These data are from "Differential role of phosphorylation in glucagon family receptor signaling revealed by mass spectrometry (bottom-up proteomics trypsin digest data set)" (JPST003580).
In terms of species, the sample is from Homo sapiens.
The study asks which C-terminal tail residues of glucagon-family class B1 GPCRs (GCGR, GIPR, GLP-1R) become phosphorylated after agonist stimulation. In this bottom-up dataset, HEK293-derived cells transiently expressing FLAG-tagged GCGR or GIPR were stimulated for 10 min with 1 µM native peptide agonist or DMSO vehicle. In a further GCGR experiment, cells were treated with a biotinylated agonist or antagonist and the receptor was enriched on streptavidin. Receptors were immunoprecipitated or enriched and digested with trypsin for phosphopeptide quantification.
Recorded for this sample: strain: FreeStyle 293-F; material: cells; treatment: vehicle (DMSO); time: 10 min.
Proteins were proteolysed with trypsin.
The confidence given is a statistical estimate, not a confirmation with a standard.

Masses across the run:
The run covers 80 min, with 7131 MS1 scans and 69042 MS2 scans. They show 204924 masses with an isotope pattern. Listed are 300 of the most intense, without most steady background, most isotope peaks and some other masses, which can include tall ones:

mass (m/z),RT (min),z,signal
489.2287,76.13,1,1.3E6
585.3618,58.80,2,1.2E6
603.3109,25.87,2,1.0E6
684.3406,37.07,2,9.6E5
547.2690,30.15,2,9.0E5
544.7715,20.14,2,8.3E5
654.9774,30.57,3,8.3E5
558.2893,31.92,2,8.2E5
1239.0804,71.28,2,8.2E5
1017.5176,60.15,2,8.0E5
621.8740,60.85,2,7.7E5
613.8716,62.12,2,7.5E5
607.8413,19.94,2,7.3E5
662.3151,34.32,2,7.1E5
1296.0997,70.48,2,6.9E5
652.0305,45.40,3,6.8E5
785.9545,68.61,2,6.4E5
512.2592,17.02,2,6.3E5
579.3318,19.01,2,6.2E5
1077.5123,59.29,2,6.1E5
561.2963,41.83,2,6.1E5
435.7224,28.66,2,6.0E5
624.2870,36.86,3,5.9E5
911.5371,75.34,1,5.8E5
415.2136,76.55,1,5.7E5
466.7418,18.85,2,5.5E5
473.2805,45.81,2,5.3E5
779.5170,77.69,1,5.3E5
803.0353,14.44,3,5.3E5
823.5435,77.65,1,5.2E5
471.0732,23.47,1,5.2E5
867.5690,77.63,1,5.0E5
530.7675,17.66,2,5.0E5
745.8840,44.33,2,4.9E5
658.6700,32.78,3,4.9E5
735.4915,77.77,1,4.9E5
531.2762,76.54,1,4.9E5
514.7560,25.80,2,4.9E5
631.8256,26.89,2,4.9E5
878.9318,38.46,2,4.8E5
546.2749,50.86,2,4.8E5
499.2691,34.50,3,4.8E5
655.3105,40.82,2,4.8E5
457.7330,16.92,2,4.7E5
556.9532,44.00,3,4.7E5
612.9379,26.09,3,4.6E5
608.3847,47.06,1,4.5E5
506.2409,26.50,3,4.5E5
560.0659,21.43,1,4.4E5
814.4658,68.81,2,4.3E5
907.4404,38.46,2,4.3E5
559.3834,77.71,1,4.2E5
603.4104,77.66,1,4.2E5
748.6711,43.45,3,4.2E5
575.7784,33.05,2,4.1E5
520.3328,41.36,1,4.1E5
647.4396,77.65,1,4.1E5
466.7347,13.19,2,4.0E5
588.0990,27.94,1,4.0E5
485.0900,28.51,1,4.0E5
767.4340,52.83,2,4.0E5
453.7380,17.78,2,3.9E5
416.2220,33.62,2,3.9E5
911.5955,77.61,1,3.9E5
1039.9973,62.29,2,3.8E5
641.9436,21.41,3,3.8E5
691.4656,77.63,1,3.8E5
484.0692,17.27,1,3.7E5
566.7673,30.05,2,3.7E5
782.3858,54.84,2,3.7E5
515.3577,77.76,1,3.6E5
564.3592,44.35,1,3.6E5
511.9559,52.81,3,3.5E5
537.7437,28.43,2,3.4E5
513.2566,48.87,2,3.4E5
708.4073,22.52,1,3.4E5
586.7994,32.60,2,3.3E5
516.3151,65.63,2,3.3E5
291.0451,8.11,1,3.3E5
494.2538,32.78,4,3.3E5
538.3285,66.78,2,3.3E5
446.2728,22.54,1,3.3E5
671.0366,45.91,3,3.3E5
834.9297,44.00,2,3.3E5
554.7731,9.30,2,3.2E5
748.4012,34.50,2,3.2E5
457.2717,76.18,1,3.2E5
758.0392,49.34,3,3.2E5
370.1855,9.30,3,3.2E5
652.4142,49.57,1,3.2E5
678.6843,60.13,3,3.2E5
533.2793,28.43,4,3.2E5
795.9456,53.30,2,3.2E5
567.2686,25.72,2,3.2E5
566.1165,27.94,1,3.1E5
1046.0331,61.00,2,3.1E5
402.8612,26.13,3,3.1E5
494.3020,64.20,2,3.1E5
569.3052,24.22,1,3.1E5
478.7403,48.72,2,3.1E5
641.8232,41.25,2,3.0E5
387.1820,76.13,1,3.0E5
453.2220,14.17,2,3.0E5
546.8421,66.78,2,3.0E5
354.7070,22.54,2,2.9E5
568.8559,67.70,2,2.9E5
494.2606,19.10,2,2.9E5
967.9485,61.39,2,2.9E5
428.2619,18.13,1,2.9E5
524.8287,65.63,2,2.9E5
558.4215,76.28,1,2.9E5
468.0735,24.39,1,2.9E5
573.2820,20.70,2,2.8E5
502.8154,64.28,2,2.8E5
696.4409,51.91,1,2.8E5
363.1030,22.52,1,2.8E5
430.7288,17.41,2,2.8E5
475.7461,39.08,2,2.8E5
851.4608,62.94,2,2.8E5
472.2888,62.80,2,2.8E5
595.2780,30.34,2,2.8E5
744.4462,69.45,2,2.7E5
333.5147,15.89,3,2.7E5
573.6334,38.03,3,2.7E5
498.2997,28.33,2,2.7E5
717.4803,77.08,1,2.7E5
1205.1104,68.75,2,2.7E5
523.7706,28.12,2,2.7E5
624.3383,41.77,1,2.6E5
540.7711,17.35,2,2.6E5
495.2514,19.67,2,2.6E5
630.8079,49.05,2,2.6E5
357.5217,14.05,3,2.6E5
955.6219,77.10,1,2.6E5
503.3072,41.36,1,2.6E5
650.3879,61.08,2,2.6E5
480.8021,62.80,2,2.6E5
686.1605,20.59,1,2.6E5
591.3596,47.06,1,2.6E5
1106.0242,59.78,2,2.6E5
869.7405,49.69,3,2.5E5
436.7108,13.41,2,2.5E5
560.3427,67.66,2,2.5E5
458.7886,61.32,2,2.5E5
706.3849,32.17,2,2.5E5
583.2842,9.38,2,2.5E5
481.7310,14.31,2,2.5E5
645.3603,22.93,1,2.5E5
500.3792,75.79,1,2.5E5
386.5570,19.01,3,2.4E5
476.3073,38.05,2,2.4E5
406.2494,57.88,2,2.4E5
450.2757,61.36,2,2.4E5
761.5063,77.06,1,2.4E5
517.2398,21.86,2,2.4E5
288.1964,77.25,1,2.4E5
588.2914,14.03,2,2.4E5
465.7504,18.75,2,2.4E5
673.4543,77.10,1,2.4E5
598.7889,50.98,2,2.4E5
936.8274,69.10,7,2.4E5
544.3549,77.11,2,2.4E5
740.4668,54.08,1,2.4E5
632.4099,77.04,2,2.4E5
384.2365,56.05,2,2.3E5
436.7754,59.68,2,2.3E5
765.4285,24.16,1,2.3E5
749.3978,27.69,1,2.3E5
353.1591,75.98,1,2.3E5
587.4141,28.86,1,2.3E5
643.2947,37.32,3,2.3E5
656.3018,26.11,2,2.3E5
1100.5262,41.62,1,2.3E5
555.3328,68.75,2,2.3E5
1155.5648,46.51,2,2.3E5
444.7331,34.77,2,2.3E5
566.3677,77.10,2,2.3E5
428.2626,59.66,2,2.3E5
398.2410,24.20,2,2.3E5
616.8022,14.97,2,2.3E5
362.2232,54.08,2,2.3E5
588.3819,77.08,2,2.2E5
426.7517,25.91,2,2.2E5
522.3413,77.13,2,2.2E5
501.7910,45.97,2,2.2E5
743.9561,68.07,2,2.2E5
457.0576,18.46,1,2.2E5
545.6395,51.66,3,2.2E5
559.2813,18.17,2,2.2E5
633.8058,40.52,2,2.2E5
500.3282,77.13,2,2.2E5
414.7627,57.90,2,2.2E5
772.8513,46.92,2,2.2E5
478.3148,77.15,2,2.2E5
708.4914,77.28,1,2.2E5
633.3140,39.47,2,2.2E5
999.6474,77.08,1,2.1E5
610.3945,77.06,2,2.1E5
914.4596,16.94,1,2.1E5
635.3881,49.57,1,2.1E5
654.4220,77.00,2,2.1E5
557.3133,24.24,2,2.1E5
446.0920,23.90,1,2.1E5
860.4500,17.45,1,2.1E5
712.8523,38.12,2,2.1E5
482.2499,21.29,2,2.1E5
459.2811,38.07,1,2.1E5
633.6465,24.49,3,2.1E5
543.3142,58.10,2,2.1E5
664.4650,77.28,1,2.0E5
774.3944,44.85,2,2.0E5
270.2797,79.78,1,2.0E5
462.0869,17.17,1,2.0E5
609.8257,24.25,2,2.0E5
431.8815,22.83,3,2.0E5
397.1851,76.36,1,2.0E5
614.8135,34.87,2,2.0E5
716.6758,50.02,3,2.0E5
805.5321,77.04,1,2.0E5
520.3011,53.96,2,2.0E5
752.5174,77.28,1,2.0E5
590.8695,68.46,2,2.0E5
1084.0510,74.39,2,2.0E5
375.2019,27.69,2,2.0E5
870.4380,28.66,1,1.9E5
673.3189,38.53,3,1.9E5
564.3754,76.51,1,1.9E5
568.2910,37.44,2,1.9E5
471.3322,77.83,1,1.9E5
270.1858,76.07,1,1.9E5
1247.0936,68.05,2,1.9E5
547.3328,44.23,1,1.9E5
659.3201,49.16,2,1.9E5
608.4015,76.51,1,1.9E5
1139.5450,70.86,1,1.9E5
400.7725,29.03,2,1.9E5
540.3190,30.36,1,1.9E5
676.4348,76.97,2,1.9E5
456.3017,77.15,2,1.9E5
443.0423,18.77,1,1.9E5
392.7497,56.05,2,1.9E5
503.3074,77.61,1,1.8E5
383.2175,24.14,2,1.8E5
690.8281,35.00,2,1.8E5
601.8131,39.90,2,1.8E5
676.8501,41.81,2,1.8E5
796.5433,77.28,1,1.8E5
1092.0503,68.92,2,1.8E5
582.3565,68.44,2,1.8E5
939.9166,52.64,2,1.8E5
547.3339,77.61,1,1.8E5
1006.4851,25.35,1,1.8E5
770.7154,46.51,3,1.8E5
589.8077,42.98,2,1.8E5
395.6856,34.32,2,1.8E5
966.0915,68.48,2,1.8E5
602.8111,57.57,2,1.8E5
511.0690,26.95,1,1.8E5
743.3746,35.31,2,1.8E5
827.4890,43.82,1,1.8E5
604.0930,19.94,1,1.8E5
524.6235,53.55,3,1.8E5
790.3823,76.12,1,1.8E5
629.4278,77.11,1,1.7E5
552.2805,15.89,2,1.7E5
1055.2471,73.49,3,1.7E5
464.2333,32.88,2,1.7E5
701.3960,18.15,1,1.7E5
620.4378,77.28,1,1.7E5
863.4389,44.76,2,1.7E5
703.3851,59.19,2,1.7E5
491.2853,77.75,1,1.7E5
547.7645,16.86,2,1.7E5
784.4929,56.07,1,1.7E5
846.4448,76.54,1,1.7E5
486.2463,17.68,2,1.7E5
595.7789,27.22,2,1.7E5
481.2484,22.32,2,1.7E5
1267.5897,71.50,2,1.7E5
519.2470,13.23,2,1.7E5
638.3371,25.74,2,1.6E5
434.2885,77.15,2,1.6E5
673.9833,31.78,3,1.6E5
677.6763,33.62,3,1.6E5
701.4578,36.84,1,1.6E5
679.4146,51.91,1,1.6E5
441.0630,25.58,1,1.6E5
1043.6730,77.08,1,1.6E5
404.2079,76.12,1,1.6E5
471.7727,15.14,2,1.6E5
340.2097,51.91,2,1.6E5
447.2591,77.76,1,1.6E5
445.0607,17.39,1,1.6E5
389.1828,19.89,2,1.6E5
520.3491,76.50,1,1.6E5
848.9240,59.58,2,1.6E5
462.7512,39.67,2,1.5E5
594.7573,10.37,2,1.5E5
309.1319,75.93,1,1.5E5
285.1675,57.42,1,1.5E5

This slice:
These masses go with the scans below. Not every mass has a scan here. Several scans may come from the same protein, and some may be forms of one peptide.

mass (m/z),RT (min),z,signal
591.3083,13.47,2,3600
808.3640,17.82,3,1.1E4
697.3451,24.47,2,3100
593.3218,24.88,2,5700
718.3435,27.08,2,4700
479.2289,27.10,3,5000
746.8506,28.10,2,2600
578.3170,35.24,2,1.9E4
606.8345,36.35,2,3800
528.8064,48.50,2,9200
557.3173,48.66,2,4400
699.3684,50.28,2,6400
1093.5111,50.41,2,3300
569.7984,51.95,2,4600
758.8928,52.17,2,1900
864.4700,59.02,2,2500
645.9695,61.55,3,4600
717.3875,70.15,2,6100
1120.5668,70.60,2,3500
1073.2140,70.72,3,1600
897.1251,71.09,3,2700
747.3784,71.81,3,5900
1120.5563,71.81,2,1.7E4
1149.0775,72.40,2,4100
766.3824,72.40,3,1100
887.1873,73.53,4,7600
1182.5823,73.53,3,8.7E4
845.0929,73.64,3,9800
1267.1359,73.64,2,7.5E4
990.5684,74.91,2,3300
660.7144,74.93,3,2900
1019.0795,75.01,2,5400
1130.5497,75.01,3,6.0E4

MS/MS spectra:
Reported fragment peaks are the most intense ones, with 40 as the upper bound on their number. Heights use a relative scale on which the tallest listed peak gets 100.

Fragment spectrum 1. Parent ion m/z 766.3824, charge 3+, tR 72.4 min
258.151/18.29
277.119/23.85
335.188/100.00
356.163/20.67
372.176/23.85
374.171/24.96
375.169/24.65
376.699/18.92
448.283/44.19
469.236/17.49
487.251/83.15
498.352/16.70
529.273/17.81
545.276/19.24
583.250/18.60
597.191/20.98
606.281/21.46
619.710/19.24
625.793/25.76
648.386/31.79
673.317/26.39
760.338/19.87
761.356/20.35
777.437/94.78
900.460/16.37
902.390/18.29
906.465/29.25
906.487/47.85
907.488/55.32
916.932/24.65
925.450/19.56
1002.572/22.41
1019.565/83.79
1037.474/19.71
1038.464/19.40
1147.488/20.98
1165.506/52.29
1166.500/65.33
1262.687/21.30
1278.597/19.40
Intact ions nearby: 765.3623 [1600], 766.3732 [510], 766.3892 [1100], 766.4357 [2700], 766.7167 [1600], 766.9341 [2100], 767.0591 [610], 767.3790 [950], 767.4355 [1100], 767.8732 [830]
Peptide call: [Carbamidomethyl]-TSQIGESFEEILEETVISTK (confidence 0.60); alternatively another sequence or form (confidence 0.40)
Assigned peaks: internal FE = 277.119, y3 = 335.188, b3-H2O = 356.163, internal EEI = 372.176, b3 = 374.171, y4 = 448.283, b4-H2O = 469.236, b4 = 487.251, y6 = 648.386, b6 = 673.317, b7 = 760.338, y7 = 777.437, y8 = 906.487, y8+i = 907.488, y9 = 1019.565, b10-H2O = 1147.488, b10 = 1165.506, b10+i = 1166.500, b11 = 1278.597

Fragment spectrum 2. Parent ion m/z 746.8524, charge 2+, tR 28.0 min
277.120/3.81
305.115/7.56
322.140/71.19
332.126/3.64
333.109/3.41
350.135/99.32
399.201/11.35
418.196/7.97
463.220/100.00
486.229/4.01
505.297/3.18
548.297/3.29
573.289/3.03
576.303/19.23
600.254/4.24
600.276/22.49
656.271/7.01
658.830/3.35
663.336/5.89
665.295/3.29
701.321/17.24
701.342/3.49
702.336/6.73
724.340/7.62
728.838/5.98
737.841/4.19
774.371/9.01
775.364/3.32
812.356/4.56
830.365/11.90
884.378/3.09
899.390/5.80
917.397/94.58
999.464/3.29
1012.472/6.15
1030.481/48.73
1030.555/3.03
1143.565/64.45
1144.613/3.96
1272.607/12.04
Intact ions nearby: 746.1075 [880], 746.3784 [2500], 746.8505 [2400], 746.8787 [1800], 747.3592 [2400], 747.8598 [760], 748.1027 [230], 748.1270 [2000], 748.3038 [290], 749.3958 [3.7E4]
Peptide call: [Carbamidomethyl]-YELISETGGSHDK (confidence 0.90)
Assigned peaks: a2 = 322.140, b2-H2O = 332.126, b2 = 350.135, y3 = 399.201, b3 = 463.220, y4 = 486.229, b4 = 576.303, y6 = 600.276, b5 = 663.336, y7 = 701.321, p-H2O²⁺ = 737.841, b6-H2O = 774.371, y8-H2O = 812.356, y8 = 830.365, y9-H2O = 899.390, y9 = 917.397, y10-H2O = 1012.472, y10 = 1030.481, y11 = 1143.565, y12 = 1272.607

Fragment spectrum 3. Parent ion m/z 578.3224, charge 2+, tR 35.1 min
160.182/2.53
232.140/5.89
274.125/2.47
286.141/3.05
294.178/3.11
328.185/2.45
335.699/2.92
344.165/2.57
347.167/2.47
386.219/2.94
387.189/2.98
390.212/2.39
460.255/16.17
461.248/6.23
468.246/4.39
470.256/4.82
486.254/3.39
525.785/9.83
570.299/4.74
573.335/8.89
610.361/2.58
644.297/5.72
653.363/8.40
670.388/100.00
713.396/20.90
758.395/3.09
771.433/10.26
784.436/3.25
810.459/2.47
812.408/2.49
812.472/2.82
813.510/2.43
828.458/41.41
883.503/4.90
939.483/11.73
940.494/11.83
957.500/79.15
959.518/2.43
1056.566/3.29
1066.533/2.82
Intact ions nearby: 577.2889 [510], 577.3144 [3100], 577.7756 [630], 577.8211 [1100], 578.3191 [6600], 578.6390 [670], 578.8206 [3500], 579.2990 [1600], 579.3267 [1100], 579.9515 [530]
Peptide call: VVEGTPLIDGR (confidence 0.99)
Assigned peaks: y2 = 232.140, internal VEG = 286.141, b3 = 328.185, y6²⁺ = 335.699, y3 = 347.167, y7²⁺ = 386.219, internal VEGT = 387.189, y4 = 460.255, b5-H2O = 468.246, b5 = 486.254, y5 = 573.335, y6-NH3 = 653.363, y6 = 670.388, y7 = 771.433, y8 = 828.458, y9-H2O = 939.483, y9-H2O+i = 940.494, y9 = 957.500, y10 = 1056.566

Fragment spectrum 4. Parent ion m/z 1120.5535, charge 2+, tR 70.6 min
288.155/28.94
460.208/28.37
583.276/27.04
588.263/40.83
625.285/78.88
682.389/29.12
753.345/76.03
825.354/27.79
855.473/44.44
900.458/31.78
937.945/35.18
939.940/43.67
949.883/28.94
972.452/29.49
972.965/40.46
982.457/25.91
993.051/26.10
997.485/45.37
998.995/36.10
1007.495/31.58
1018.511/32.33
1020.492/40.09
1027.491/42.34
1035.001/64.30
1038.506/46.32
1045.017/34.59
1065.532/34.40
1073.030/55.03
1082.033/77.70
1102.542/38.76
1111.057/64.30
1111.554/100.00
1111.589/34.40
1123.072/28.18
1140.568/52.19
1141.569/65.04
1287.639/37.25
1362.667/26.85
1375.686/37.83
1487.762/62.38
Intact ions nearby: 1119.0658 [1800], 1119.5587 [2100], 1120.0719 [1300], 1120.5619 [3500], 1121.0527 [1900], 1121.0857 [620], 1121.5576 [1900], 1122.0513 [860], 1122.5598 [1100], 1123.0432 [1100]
Peptide call: FLADHGAVDTIFSLQGDSSLF (confidence 0.90)
Assigned peaks: internal SSL = 288.155, y6 = 625.285, y7 = 753.345, b18²⁺ = 937.945, b19-H2O²⁺ = 972.452, b19-NH3²⁺ = 972.965, b10 = 1027.491, y20-NH3²⁺ = 1038.506, p-H2O²⁺ = 1111.554, b11 = 1140.568, b11+i = 1141.569, b12 = 1287.639, b14 = 1487.762

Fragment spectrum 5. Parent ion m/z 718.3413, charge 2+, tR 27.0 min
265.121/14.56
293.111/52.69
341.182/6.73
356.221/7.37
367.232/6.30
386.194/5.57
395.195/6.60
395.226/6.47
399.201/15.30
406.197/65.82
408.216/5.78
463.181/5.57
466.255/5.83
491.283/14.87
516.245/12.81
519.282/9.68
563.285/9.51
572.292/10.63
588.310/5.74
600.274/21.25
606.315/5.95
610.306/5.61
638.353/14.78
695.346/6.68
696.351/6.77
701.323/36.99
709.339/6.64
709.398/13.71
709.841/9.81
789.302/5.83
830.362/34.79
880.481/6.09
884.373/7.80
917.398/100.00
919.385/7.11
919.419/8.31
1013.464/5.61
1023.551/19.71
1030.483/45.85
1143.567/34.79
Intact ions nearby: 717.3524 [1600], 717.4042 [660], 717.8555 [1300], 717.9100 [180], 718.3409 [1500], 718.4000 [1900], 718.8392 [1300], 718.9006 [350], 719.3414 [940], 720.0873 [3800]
Against scan 2, the neutral mass is about 57.02 Da lighter. The peaks in common include scan 2's y3, y6, y7, y8, y9, y10 and y11. Shifted by that mass: that scan's b2 to 293.111, b3 to 406.197, b4 to 519.282, b5 to 606.315.
Peptide call: YELISETGGSHDK (confidence 0.99)
Assigned peaks: a2 = 265.121, b2 = 293.111, internal ELI = 356.221, y3 = 399.201, b3 = 406.197, b4 = 519.282, y11-H2O²⁺ = 563.285, y11²⁺ = 572.292, b5-H2O = 588.310, y6 = 600.274, b5 = 606.315, y7 = 701.323, p-H2O²⁺ = 709.339, p-H2O²⁺+i = 709.841, y8 = 830.362, y9 = 917.398, y10-NH3 = 1013.464, y10 = 1030.483, y11 = 1143.567

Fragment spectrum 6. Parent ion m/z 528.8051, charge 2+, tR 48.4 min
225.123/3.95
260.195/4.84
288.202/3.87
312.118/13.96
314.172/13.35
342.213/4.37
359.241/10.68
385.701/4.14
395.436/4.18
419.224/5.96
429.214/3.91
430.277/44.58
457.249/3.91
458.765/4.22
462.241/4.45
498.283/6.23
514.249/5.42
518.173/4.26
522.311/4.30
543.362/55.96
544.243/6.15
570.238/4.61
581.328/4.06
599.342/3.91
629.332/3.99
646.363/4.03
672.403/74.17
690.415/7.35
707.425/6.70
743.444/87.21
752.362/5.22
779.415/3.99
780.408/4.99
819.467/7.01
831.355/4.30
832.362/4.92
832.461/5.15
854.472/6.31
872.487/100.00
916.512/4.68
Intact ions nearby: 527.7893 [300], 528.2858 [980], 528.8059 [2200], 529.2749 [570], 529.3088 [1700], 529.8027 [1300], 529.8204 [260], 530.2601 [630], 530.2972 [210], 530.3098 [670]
Peptide call: ALEAELAALR (confidence 0.99)
Assigned peaks: y2 = 288.202, b3 = 314.172, y3-NH3 = 342.213, y3 = 359.241, y4 = 430.277, b5 = 514.249, y5 = 543.362, y6 = 672.403, y7 = 743.444, y8-H2O = 854.472, y8 = 872.487

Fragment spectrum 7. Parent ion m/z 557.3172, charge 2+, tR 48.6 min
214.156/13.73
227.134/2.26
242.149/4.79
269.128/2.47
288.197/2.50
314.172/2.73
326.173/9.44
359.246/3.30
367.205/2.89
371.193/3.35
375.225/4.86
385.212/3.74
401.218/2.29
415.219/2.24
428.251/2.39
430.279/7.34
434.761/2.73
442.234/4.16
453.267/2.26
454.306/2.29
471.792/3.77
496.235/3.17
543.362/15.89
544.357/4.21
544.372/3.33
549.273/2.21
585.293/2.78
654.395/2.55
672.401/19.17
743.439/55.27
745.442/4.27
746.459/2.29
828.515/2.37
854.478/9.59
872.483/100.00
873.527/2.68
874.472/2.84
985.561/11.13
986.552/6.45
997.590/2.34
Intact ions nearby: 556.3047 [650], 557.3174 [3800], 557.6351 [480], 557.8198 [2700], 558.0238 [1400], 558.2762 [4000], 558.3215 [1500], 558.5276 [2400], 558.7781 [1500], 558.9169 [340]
Compared with scan 6, the neutral mass is about 57.02 Da heavier. The peaks in common include scan 6's y3, y4, y5, y6, y7 and y8. Shifted by that mass: scan 6's b3 to 371.193.
Peptide call: [Carbamidomethyl]-ALEAELAALR (confidence 0.85); alternatively another sequence or form (confidence 0.15)
Assigned peaks: a2 = 214.156, b2 = 242.149, internal LEA = 314.172, y3 = 359.246, b3 = 371.193, y4 = 430.279, b4 = 442.234, y5 = 543.362, y6-H2O = 654.395, y6 = 672.401, y7 = 743.439, y8-H2O = 854.478, y8 = 872.483, y9 = 985.561

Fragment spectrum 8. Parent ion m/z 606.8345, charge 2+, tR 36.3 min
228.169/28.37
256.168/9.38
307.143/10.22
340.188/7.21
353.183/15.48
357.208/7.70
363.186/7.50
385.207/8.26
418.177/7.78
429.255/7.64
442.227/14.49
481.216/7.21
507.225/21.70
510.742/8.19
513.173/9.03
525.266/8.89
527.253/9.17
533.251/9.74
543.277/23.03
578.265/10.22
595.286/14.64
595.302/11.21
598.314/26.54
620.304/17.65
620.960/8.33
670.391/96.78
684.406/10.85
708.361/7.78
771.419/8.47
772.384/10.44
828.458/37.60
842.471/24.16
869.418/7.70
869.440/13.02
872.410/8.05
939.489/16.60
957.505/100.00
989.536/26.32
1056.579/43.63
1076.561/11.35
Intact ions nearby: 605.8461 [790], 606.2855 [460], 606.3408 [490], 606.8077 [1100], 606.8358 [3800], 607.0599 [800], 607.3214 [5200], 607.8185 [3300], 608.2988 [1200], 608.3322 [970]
Relative to scan 3, the neutral mass is about 57.02 Da heavier. Shared peaks include scan 3's y6, y8, y9 and y10. Shifted by that mass: that scan's b3 to 385.207, b5 to 543.277.
Peptide call: [Carbamidomethyl]-VVEGTPLIDGR (confidence 0.85); alternatively another sequence or form (confidence 0.15)
Assigned peaks: a2 = 228.169, b2 = 256.168, a3 = 357.208, b3 = 385.207, b4 = 442.227, b5-H2O = 525.266, b5 = 543.277, p-NH3²⁺ = 598.314, y6 = 670.391, y8 = 828.458, y9-H2O = 939.489, y9 = 957.505, y10 = 1056.579

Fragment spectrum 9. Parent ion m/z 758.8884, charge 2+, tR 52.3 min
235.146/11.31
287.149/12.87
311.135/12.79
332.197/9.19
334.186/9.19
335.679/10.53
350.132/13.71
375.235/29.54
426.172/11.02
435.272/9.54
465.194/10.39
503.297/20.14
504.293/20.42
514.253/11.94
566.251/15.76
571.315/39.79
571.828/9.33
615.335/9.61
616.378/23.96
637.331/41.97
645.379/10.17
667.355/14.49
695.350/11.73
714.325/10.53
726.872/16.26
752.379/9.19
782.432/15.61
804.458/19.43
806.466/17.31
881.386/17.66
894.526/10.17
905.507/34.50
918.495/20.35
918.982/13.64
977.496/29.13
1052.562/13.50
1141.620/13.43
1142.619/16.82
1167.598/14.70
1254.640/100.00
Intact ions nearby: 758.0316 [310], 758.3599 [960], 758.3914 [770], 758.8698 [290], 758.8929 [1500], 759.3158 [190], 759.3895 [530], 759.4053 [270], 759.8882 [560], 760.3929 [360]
Peptide call: YVSDFTSTLQSIR (confidence 0.99)
Assigned peaks: a2 = 235.146, internal SDF = 350.132, y3 = 375.235, b4 = 465.194, y4 = 503.297, y5 = 616.378, y7 = 804.458, y8 = 905.507, y9 = 1052.562, y10 = 1167.598, y11 = 1254.640

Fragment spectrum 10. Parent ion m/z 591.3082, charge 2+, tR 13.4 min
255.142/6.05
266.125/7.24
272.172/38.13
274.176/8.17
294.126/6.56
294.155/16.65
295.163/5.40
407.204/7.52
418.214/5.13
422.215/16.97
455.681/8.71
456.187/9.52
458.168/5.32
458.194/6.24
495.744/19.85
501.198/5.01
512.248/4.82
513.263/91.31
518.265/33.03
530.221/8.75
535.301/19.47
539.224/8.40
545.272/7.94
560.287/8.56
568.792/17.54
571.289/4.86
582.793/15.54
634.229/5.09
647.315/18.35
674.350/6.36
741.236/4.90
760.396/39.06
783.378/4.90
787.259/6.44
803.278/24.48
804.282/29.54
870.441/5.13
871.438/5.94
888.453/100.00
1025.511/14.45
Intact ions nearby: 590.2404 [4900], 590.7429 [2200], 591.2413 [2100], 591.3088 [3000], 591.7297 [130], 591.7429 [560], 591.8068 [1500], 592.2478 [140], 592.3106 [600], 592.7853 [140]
Peptide call: [Carbamidomethyl]-VHQLETQNR (confidence 0.85); alternatively another sequence or form (confidence 0.15)
Assigned peaks: internal HQ = 266.125, b2 = 294.155, b3 = 422.215, b8-NH3²⁺ = 495.744, y8²⁺ = 513.263, y4 = 518.265, b4 = 535.301, p-NH3²⁺ = 582.793, y5 = 647.315, y6 = 760.396, y7-H2O = 870.441, y7-NH3 = 871.438, y7 = 888.453, y8 = 1025.511

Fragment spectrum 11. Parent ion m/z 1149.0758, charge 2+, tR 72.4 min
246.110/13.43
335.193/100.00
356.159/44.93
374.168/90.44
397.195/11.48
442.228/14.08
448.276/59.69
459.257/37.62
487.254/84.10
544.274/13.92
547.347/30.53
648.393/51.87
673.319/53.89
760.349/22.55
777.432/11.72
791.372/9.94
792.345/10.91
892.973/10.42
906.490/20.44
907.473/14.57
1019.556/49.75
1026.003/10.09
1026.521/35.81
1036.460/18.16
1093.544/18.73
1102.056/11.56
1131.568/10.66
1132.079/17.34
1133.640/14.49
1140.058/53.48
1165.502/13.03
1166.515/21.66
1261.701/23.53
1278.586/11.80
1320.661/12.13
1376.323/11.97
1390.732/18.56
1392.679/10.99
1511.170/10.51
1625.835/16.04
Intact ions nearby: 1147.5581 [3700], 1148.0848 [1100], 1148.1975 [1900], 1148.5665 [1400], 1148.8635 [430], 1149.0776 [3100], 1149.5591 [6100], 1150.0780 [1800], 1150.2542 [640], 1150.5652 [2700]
Peptide call: [Carbamidomethyl]-TSQIGESFEEILEETVISTK (confidence 0.75); alternatively another sequence or form (confidence 0.25)
Assigned peaks: b2 = 246.110, y3 = 335.193, b3-H2O = 356.159, b3 = 374.168, y4 = 448.276, a4 = 459.257, b4 = 487.254, b5 = 544.274, y5 = 547.347, y6 = 648.393, b6 = 673.319, b7 = 760.349, y7 = 777.432, y8 = 906.490, y9 = 1019.556, y18²⁺ = 1026.521, b9 = 1036.460, p-H2O²⁺ = 1140.058, b10 = 1165.502, y11 = 1261.701, b11 = 1278.586, y12 = 1390.732

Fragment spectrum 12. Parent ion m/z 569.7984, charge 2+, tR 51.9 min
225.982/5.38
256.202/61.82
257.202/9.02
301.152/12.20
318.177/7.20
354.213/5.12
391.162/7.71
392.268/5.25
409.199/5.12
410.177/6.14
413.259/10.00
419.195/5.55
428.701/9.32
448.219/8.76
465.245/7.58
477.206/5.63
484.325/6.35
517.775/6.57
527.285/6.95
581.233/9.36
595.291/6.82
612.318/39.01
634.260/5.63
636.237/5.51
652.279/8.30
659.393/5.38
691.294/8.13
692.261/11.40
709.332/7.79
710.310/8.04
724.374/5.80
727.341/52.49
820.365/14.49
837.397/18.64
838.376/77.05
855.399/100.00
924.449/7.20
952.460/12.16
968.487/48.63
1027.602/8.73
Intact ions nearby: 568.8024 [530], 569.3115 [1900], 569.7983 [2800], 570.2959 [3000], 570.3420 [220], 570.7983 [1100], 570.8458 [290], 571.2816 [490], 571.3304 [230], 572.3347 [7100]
Peptide call: [Carbamidomethyl]-LLQDFFNGK (confidence 0.90)
Assigned peaks: a2 = 256.202, y3-NH3 = 301.152, y3 = 318.177, internal QDF = 391.162, y7-H2O²⁺ = 419.195, y4-NH3 = 448.219, y4 = 465.245, b4 = 527.285, y5-NH3 = 595.291, y5 = 612.318, y6-H2O = 709.332, y6-NH3 = 710.310, y6 = 727.341, y7-H2O = 837.397, y7-NH3 = 838.376, y7 = 855.399, y8 = 968.487

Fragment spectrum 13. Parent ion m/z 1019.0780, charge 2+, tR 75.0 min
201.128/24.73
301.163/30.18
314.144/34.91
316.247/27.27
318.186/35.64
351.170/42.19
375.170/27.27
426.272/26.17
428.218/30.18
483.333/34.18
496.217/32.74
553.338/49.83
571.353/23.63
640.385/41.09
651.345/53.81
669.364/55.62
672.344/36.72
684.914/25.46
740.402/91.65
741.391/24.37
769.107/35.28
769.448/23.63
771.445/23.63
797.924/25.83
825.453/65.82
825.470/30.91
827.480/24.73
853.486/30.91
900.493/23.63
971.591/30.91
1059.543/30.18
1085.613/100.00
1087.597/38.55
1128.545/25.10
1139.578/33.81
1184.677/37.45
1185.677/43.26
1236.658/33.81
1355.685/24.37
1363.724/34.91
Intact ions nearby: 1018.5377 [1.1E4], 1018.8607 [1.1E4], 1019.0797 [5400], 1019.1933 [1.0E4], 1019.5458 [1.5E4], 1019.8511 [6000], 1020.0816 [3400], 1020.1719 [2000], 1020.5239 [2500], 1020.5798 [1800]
Peptide call: [Carbamidomethyl]-AQGLELALVFLGQTLGPPR (confidence 0.40); alternatively another sequence or form (confidence 0.60)
Assigned peaks: b3 = 314.144, internal FLG = 318.186, internal QGLE = 428.218, y6 = 640.385, b6-H2O = 651.345, b6 = 669.364, y13²⁺ = 684.914, b7 = 740.402, y8 = 825.453, b8 = 853.486, y10 = 1085.613, y11 = 1184.677, y11+i = 1185.677

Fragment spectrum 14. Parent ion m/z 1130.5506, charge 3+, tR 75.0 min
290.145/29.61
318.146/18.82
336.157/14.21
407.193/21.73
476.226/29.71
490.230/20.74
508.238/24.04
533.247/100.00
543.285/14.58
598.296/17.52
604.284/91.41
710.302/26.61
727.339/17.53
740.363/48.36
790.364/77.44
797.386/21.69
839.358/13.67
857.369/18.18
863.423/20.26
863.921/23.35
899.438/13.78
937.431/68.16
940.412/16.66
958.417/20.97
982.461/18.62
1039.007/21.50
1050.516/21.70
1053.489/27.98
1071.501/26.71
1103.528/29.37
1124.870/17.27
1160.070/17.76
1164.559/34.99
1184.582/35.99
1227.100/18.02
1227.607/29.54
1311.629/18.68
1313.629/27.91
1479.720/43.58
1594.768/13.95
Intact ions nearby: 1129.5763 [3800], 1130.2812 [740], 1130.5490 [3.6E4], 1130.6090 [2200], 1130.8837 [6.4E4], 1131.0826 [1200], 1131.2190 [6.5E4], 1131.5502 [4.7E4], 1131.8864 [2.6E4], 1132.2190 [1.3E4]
Peptide call: ATYATSDFTLLELNNAANPAFNLFWAGWDR (confidence 0.99)
Assigned peaks: y2 = 290.145, b3-H2O = 318.146, b3 = 336.157, b4 = 407.193, y3 = 476.226, b5-H2O = 490.230, b5 = 508.238, y4 = 533.247, y5 = 604.284, b7 = 710.302, y12²⁺ = 740.363, y6 = 790.364, y13²⁺ = 797.386, b8-H2O = 839.358, b8 = 857.369, y7 = 937.431, b9-H2O = 940.412, b9 = 958.417, y17²⁺ = 982.461, y18²⁺ = 1039.007, y8 = 1050.516, b10-H2O = 1053.489, b10 = 1071.501, y19²⁺ = 1103.528, p-NH3³⁺ = 1124.870, y20²⁺ = 1160.070, y9 = 1164.559, b11 = 1184.582, y10 = 1311.629, b12 = 1313.629, y12 = 1479.720

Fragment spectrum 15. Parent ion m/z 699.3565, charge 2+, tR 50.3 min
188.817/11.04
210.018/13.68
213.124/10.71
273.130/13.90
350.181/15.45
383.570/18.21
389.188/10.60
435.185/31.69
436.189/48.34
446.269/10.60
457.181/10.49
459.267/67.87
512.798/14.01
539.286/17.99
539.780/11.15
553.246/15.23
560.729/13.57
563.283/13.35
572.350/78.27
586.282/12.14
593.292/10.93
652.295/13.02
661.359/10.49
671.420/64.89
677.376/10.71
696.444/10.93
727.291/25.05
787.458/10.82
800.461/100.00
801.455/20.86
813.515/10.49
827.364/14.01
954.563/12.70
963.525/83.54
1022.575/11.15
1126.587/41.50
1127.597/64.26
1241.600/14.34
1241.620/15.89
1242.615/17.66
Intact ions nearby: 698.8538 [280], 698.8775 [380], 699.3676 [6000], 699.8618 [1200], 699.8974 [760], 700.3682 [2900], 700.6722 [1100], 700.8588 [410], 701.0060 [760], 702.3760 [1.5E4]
Peptide call: [Carbamidomethyl]-VDYYEVLGVQR (confidence 0.90)
Assigned peaks: b3 = 435.185, y4 = 459.267, y5 = 572.350, y6 = 671.420, b5 = 727.291, y7 = 800.461, y8 = 963.525, y9 = 1126.587, y10 = 1241.620, y10+i = 1242.615

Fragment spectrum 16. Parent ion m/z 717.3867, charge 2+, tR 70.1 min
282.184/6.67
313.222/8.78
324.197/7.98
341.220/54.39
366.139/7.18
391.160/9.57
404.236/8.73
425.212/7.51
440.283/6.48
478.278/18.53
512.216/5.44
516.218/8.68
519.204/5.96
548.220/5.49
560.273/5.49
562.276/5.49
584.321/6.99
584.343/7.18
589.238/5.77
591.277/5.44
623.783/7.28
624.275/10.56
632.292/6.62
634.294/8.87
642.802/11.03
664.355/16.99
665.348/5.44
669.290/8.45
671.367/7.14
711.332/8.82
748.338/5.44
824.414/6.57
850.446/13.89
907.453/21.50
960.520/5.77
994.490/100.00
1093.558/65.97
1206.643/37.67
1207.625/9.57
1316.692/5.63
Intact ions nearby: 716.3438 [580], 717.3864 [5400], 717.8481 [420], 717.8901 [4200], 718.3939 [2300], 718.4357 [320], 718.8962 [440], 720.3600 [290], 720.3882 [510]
Peptide call: NLLVSGWWGFVR (confidence 0.99)
Assigned peaks: a3 = 313.222, b3-NH3 = 324.197, b3 = 341.220, y3-NH3 = 404.236, b4 = 440.283, y4 = 478.278, b6 = 584.343, y5 = 664.355, y6 = 850.446, y7 = 907.453, y8 = 994.490, y9 = 1093.558, y10 = 1206.643

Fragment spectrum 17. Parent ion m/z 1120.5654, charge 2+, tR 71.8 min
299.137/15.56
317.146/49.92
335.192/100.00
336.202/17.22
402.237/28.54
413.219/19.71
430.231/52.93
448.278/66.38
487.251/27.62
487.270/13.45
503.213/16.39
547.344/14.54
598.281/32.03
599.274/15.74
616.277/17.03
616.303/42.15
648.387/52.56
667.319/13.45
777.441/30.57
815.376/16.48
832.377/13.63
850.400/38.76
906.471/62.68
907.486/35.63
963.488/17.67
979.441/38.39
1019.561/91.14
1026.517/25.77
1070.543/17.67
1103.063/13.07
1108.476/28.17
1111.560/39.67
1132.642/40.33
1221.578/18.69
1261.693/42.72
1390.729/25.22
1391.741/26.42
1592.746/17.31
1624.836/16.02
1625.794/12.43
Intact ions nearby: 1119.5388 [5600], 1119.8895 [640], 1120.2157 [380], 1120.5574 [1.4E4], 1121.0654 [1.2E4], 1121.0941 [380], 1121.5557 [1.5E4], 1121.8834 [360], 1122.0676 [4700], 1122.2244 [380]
Peptide call: TSQIGESFEEILEETVISTK (confidence 0.99)
Assigned peaks: b3-H2O = 299.137, b3 = 317.146, y3 = 335.192, a4 = 402.237, b4 = 430.231, y4 = 448.278, b5 = 487.251, y5 = 547.344, b6-H2O = 598.281, b6-NH3 = 599.274, b6 = 616.303, y6 = 648.387, y7 = 777.441, b8-H2O = 832.377, b8 = 850.400, y8 = 906.471, b9 = 979.441, y9 = 1019.561, y18²⁺ = 1026.517, b10 = 1108.476, p-H2O²⁺ = 1111.560, y10 = 1132.642, b11 = 1221.578, y11 = 1261.693, y12 = 1390.729, y12+i = 1391.741, b14 = 1592.746, y14 = 1624.836

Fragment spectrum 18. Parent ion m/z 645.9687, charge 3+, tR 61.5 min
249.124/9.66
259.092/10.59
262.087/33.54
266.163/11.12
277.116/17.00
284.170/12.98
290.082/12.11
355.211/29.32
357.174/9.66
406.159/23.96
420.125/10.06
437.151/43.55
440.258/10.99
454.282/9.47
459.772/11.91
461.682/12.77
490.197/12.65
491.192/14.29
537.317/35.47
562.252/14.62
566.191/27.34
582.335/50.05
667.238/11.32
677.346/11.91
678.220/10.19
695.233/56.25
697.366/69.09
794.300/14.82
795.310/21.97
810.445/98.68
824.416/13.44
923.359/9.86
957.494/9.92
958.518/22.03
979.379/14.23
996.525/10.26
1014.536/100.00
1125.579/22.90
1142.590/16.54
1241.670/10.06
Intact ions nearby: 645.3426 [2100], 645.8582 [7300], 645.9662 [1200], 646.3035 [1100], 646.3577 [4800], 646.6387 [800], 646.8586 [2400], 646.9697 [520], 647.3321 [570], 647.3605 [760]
Peptide call: C[Carbamidomethyl]EFEEVQGFLDQVAHK (confidence 0.99)
Assigned peaks: internal EF-CO = 249.124, internal EE = 259.092, a2 = 262.087, y2-H2O = 266.163, internal EF = 277.116, y2 = 284.170, b2 = 290.082, y3 = 355.211, internal EVQ = 357.174, internal EFE = 406.159, b3 = 437.151, y4 = 454.282, b4 = 566.191, y5 = 582.335, a5 = 667.238, y12-NH3²⁺ = 677.346, b5 = 695.233, y6 = 697.366, b6 = 794.300, y7 = 810.445, b8 = 979.379, y9-H2O = 996.525, y9 = 1014.536, y10-NH3 = 1125.579, y10 = 1142.590, y11 = 1241.670

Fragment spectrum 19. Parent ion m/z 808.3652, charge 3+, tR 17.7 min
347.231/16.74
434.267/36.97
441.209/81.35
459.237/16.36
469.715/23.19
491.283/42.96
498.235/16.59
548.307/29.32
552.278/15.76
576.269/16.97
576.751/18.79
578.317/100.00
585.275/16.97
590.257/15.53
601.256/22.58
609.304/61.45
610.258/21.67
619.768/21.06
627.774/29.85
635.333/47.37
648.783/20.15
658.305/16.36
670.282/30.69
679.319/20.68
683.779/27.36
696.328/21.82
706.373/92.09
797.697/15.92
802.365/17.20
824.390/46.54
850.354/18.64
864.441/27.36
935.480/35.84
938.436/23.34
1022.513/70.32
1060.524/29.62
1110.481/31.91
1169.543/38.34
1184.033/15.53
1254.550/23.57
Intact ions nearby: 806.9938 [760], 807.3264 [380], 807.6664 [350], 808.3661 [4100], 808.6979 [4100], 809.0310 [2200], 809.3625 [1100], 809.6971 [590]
Peptide call: not identified

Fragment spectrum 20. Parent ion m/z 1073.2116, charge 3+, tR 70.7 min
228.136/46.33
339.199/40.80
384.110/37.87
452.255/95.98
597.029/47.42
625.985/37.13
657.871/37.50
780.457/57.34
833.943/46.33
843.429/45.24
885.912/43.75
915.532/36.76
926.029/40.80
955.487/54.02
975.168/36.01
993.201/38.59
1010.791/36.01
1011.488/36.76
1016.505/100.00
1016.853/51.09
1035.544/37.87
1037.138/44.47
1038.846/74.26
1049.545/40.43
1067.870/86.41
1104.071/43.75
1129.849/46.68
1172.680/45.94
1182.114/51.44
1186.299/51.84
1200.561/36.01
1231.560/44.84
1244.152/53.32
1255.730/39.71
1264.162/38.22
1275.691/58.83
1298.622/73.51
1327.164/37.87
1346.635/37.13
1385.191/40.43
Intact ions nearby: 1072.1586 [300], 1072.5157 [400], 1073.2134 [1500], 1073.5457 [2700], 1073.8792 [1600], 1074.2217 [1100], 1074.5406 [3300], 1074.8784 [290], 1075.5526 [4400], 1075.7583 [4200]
Peptide call: GLPQLGTLGAGNHYAEIQVVDEIFNEYAAK (confidence 0.60); alternatively another sequence or form (confidence 0.40)
Assigned peaks: y4 = 452.255, b8 = 780.457, y8 = 955.487, y28³⁺ = 1016.505, y11 = 1298.622, y25-NH3²⁺ = 1346.635

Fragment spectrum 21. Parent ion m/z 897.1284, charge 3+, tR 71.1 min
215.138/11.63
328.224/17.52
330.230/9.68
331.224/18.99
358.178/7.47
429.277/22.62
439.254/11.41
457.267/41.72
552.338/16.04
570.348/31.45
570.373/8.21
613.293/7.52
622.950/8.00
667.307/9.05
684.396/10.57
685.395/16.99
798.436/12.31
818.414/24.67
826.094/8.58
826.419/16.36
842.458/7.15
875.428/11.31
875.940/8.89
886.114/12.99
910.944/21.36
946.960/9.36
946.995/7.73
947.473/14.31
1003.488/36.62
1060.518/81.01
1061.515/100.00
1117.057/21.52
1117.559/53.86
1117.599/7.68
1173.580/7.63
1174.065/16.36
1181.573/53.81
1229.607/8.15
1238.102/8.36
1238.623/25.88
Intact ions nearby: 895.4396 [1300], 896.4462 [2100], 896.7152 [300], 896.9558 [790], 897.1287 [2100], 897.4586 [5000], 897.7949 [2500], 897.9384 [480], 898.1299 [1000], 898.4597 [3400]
Peptide call: TLLELNNAANPAFNLFWAGWDRR (confidence 0.90)
Assigned peaks: b2 = 215.138, b3 = 328.224, y2 = 331.224, b4-H2O = 439.254, b4 = 457.267, b5-H2O = 552.338, b5 = 570.348, b6 = 684.396, b7 = 798.436, y13²⁺ = 818.414, y14²⁺ = 875.428, y15²⁺ = 910.944, y17²⁺ = 1003.488, y18²⁺ = 1060.518, y19²⁺ = 1117.057, y19²⁺+i = 1117.559, y20²⁺ = 1181.573, y21-NH3²⁺ = 1229.607, y21²⁺ = 1238.102

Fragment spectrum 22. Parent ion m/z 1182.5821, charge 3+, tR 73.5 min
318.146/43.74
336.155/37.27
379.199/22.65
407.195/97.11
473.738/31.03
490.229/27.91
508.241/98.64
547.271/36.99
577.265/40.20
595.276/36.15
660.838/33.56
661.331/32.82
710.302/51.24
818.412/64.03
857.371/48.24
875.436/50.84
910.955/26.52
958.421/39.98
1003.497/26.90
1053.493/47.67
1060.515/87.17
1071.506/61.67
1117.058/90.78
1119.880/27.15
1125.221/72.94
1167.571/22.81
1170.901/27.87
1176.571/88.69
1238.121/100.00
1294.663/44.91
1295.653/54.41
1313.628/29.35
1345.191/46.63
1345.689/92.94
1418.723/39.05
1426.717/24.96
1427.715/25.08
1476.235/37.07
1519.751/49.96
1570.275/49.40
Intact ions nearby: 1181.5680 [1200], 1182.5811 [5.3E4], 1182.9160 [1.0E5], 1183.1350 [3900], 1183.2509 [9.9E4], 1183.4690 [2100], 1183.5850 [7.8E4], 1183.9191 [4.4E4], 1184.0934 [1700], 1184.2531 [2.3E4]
Against scan 14, this peptide measures about 156.09 Da heavier. Shared peaks include scan 14's b3, b4, b5, b7, b8, b9, b10 and b12. Moved by the same mass, divided by the ion's charge: scan 14's y12²⁺ to 818.412 (y13²⁺ here), y13²⁺ to 875.436 (y14²⁺ here), y17²⁺ to 1060.515 (y18²⁺ here), y18²⁺ to 1117.058 (y19²⁺ here), y20²⁺ to 1238.121 (y21²⁺ here).
Peptide call: ATYATSDFTLLELNNAANPAFNLFWAGWDRR (confidence 0.99)
Assigned peaks: b3-H2O = 318.146, b3 = 336.155, a4 = 379.199, b4 = 407.195, y7²⁺ = 473.738, b5-H2O = 490.229, b5 = 508.241, y8²⁺ = 547.271, b6-H2O = 577.265, b6 = 595.276, y10²⁺ = 660.838, b7 = 710.302, y13²⁺ = 818.412, b8 = 857.371, y14²⁺ = 875.436, y15²⁺ = 910.955, b9 = 958.421, y17²⁺ = 1003.497, b10-H2O = 1053.493, y18²⁺ = 1060.515, b10 = 1071.506, y19²⁺ = 1117.058, y29³⁺ = 1125.221, p-H2O³⁺ = 1176.571, y21²⁺ = 1238.121, y22²⁺ = 1294.663, b12 = 1313.628, y23²⁺ = 1345.191, y23²⁺+i = 1345.689, y24²⁺ = 1418.723, b13 = 1426.717, b13+i = 1427.715, y25²⁺ = 1476.235, y26²⁺ = 1519.751, y27²⁺ = 1570.275

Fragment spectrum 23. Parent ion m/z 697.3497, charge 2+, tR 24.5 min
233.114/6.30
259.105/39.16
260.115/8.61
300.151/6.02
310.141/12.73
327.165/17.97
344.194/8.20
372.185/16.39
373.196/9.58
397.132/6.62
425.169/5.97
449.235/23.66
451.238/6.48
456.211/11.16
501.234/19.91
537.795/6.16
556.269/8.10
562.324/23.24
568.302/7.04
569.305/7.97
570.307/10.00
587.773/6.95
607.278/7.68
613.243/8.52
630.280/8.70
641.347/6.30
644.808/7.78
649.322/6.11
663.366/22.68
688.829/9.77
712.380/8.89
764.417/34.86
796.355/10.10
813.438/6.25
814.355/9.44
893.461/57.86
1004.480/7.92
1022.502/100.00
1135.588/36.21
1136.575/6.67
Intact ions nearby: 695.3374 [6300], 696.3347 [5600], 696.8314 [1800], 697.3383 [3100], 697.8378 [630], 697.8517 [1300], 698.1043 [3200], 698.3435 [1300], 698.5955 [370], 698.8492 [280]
Peptide call: [Carbamidomethyl]-SNIEETTISSQK (confidence 0.65); alternatively another sequence or form (confidence 0.35)
Assigned peaks: b2 = 259.105, a3 = 344.194, b3 = 372.185, y4 = 449.235, b4 = 501.234, y5 = 562.324, y10²⁺ = 568.302, b5-NH3 = 613.243, b5 = 630.280, y6 = 663.366, p-NH3²⁺ = 688.829, y7 = 764.417, b7-H2O = 814.355, y8 = 893.461, y9-H2O = 1004.480, y9 = 1022.502, y10 = 1135.588

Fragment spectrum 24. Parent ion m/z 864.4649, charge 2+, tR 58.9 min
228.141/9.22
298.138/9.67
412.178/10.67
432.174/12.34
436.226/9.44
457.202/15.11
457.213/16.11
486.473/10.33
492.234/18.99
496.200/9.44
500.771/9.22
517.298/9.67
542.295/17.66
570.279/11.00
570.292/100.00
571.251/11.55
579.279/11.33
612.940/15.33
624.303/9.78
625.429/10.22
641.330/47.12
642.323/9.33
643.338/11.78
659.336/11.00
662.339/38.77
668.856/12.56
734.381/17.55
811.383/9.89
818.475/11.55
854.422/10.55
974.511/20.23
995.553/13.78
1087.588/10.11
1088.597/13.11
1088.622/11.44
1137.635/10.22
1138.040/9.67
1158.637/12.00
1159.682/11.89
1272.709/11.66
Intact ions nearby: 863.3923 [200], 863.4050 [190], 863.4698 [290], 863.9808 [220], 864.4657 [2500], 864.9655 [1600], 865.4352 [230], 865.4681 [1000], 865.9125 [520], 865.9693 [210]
Peptide call: [Carbamidomethyl]-VADNLAIQLAAVTEDK (confidence 0.75); alternatively another sequence or form (confidence 0.25)
Assigned peaks: b4 = 457.202, y4 = 492.234, a5 = 542.295, b5 = 570.292, b6-NH3 = 624.303, b6 = 641.330, y6 = 662.339, y9 = 974.511, b9 = 995.553, y10 = 1087.588, y10+i = 1088.597, b11 = 1137.635, y11 = 1158.637

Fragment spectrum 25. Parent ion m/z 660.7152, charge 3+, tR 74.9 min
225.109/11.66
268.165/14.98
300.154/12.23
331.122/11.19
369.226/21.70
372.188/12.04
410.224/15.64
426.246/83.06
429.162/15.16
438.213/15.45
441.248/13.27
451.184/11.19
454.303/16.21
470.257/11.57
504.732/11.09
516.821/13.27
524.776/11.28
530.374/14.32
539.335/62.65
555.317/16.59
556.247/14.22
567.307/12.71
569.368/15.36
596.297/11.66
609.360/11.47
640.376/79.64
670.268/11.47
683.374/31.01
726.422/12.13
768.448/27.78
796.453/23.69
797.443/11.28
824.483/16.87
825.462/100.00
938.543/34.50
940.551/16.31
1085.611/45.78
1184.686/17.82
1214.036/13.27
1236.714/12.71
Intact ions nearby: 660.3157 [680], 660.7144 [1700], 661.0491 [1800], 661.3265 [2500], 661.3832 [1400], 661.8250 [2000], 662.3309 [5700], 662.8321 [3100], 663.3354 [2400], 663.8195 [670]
Peptide call: AQGLELALVFLGQTLGPPR (confidence 0.99)
Assigned peaks: internal LGP = 268.165, internal GLE = 300.154, y3 = 369.226, y4 = 426.246, y5 = 539.335, y6 = 640.376, b7 = 683.374, y7 = 768.448, b8 = 796.453, y8 = 825.462, y9 = 938.543, y10 = 1085.611, y11 = 1184.686

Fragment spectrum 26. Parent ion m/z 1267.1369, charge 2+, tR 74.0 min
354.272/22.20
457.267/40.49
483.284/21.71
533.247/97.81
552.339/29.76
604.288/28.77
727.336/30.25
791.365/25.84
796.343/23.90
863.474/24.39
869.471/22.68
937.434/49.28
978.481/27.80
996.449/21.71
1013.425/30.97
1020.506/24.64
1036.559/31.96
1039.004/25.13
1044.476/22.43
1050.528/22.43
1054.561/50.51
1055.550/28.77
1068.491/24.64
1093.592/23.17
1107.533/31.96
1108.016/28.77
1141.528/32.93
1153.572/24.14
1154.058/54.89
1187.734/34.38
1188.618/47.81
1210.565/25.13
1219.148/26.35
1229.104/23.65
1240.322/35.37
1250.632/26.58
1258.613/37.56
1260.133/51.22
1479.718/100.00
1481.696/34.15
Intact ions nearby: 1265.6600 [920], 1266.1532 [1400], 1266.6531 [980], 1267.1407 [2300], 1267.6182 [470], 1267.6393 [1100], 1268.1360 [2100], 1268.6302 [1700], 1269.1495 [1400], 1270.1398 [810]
Relative to scan 14, the neutral mass is about 856.37 Da lighter. Shared peaks include that scan's y4, y5, y7, y8, y12 and y18²⁺. Moved by the same mass: scan 14's b12 to 457.267 (b4 here).
Peptide call: TLLELNNAANPAFNLFWAGWDR (confidence 0.90)
Assigned peaks: b4 = 457.267, y4 = 533.247, b5-H2O = 552.339, y5 = 604.288, b8 = 869.471, y7 = 937.434, b10-H2O = 1036.559, y18²⁺ = 1039.004, y8 = 1050.528, b10 = 1054.561, p-NH3²⁺ = 1258.613, y12 = 1479.718

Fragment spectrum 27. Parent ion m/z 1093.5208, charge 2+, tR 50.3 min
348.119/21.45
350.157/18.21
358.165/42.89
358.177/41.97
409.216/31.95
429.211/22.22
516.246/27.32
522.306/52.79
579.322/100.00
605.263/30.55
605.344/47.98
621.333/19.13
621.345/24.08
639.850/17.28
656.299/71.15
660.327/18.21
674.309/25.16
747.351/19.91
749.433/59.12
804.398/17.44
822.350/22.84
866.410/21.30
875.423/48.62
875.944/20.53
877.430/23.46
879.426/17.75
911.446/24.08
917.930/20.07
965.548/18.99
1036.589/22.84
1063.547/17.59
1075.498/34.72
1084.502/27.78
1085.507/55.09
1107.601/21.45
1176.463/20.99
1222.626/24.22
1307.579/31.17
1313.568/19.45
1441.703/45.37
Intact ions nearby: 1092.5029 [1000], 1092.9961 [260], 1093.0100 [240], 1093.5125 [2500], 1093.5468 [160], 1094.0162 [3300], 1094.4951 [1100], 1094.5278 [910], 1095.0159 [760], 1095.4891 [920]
Peptide call: [Carbamidomethyl]-SNVASSAAC[Carbamidomethyl]SSASSLGLGLAYR (confidence 0.40); alternatively another sequence or form (confidence 0.60)
Assigned peaks: b3 = 358.177, y3 = 409.216, b4 = 429.211, b5 = 516.246, y4 = 522.306, y5 = 579.322, b7-H2O = 656.299, b7 = 674.309, y7 = 749.433, y18²⁺ = 879.426, y10 = 1036.589, p-H2O²⁺ = 1084.502, y11 = 1107.601, y14 = 1441.703

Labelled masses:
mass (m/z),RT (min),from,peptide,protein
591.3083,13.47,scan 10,[Carbamidomethyl]-VHQLETQNR,INA
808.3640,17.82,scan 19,unknown,-
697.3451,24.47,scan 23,[Carbamidomethyl]-SNIEETTISSQK (uncertain),"INA, if the peptide is right"
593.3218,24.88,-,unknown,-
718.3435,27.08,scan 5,YELISETGGSHDK,ILF3 (or a close relative)
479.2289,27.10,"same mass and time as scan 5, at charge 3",YELISETGGSHDK,ILF3 (or a close relative)
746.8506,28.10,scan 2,[Carbamidomethyl]-YELISETGGSHDK,ILF3 (or a close relative)
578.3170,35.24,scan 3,VVEGTPLIDGR,LBR
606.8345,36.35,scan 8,[Carbamidomethyl]-VVEGTPLIDGR,LBR
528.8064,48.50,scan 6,ALEAELAALR,INA
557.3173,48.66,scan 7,[Carbamidomethyl]-ALEAELAALR,INA
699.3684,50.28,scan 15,[Carbamidomethyl]-VDYYEVLGVQR,DNAJB6
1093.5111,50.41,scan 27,[Carbamidomethyl]-SNVASSAAC[Carbamidomethyl]SSASSLGLGLAYR (only a guess),"INA, if the peptide is right"
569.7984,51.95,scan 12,[Carbamidomethyl]-LLQDFFNGK,HSPA8 (or a close relative)
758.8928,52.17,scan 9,YVSDFTSTLQSIR,COG7
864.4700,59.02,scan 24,[Carbamidomethyl]-VADNLAIQLAAVTEDK (uncertain),"ILF3, if the peptide is right"
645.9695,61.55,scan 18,C[Carbamidomethyl]EFEEVQGFLDQVAHK,MRPL16
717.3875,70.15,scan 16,NLLVSGWWGFVR,LBR
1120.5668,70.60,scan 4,FLADHGAVDTIFSLQGDSSLF,BRAT1
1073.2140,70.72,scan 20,GLPQLGTLGAGNHYAEIQVVDEIFNEYAAK (uncertain),"RTCB, if the peptide is right"
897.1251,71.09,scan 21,TLLELNNAANPAFNLFWAGWDRR,"Protease 1 (P15636) of Achromobacter lyticus, a contaminant"
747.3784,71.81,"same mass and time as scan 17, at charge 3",TSQIGESFEEILEETVISTK,INA
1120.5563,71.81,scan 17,TSQIGESFEEILEETVISTK,INA
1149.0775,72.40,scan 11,[Carbamidomethyl]-TSQIGESFEEILEETVISTK (uncertain),"INA, if the peptide is right"
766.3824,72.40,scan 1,[Carbamidomethyl]-TSQIGESFEEILEETVISTK (uncertain),"INA, if the peptide is right"
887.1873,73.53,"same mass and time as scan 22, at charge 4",ATYATSDFTLLELNNAANPAFNLFWAGWDRR,"Protease 1 (P15636) of Achromobacter lyticus, a contaminant"
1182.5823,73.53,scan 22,ATYATSDFTLLELNNAANPAFNLFWAGWDRR,"Protease 1 (P15636) of Achromobacter lyticus, a contaminant"
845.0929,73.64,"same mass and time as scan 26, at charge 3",TLLELNNAANPAFNLFWAGWDR,"Protease 1 (P15636) of Achromobacter lyticus, a contaminant"
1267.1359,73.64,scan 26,TLLELNNAANPAFNLFWAGWDR,"Protease 1 (P15636) of Achromobacter lyticus, a contaminant"
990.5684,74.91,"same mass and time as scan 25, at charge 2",AQGLELALVFLGQTLGPPR,BRAT1
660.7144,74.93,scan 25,AQGLELALVFLGQTLGPPR,BRAT1
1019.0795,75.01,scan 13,[Carbamidomethyl]-AQGLELALVFLGQTLGPPR (only a guess),"BRAT1, if the peptide is right"
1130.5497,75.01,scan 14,ATYATSDFTLLELNNAANPAFNLFWAGWDR,"Protease 1 (P15636) of Achromobacter lyticus, a contaminant"

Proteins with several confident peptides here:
- Scans 3, 8 and 16: 2 peptides of Delta(14)-sterol reductase LBR (LBR, Q14739). These scans cover residues 280-290 and 533-544 of its 615 residues.
- Scans 4 and 25: 2 peptides of Integrator complex assembly factor BRAT1 (BRAT1, Q6PJG6). These scans cover residues 139-159 and 652-670 of its 821 residues. Scan 13 may belong here too.
- Scans 6, 7, 10 and 17: 3 peptides of Alpha-internexin (INA, Q16352). These scans cover residues 112-130 and 463-482 of its 499 residues. Scans 1, 11, 23 and 27 may belong here too.
- Scans 14, 21, 22 and 26: 4 peptides of Protease 1 (P15636, Achromobacter lyticus), a common contaminant. These scans cover residues 312-342 of its 653 residues.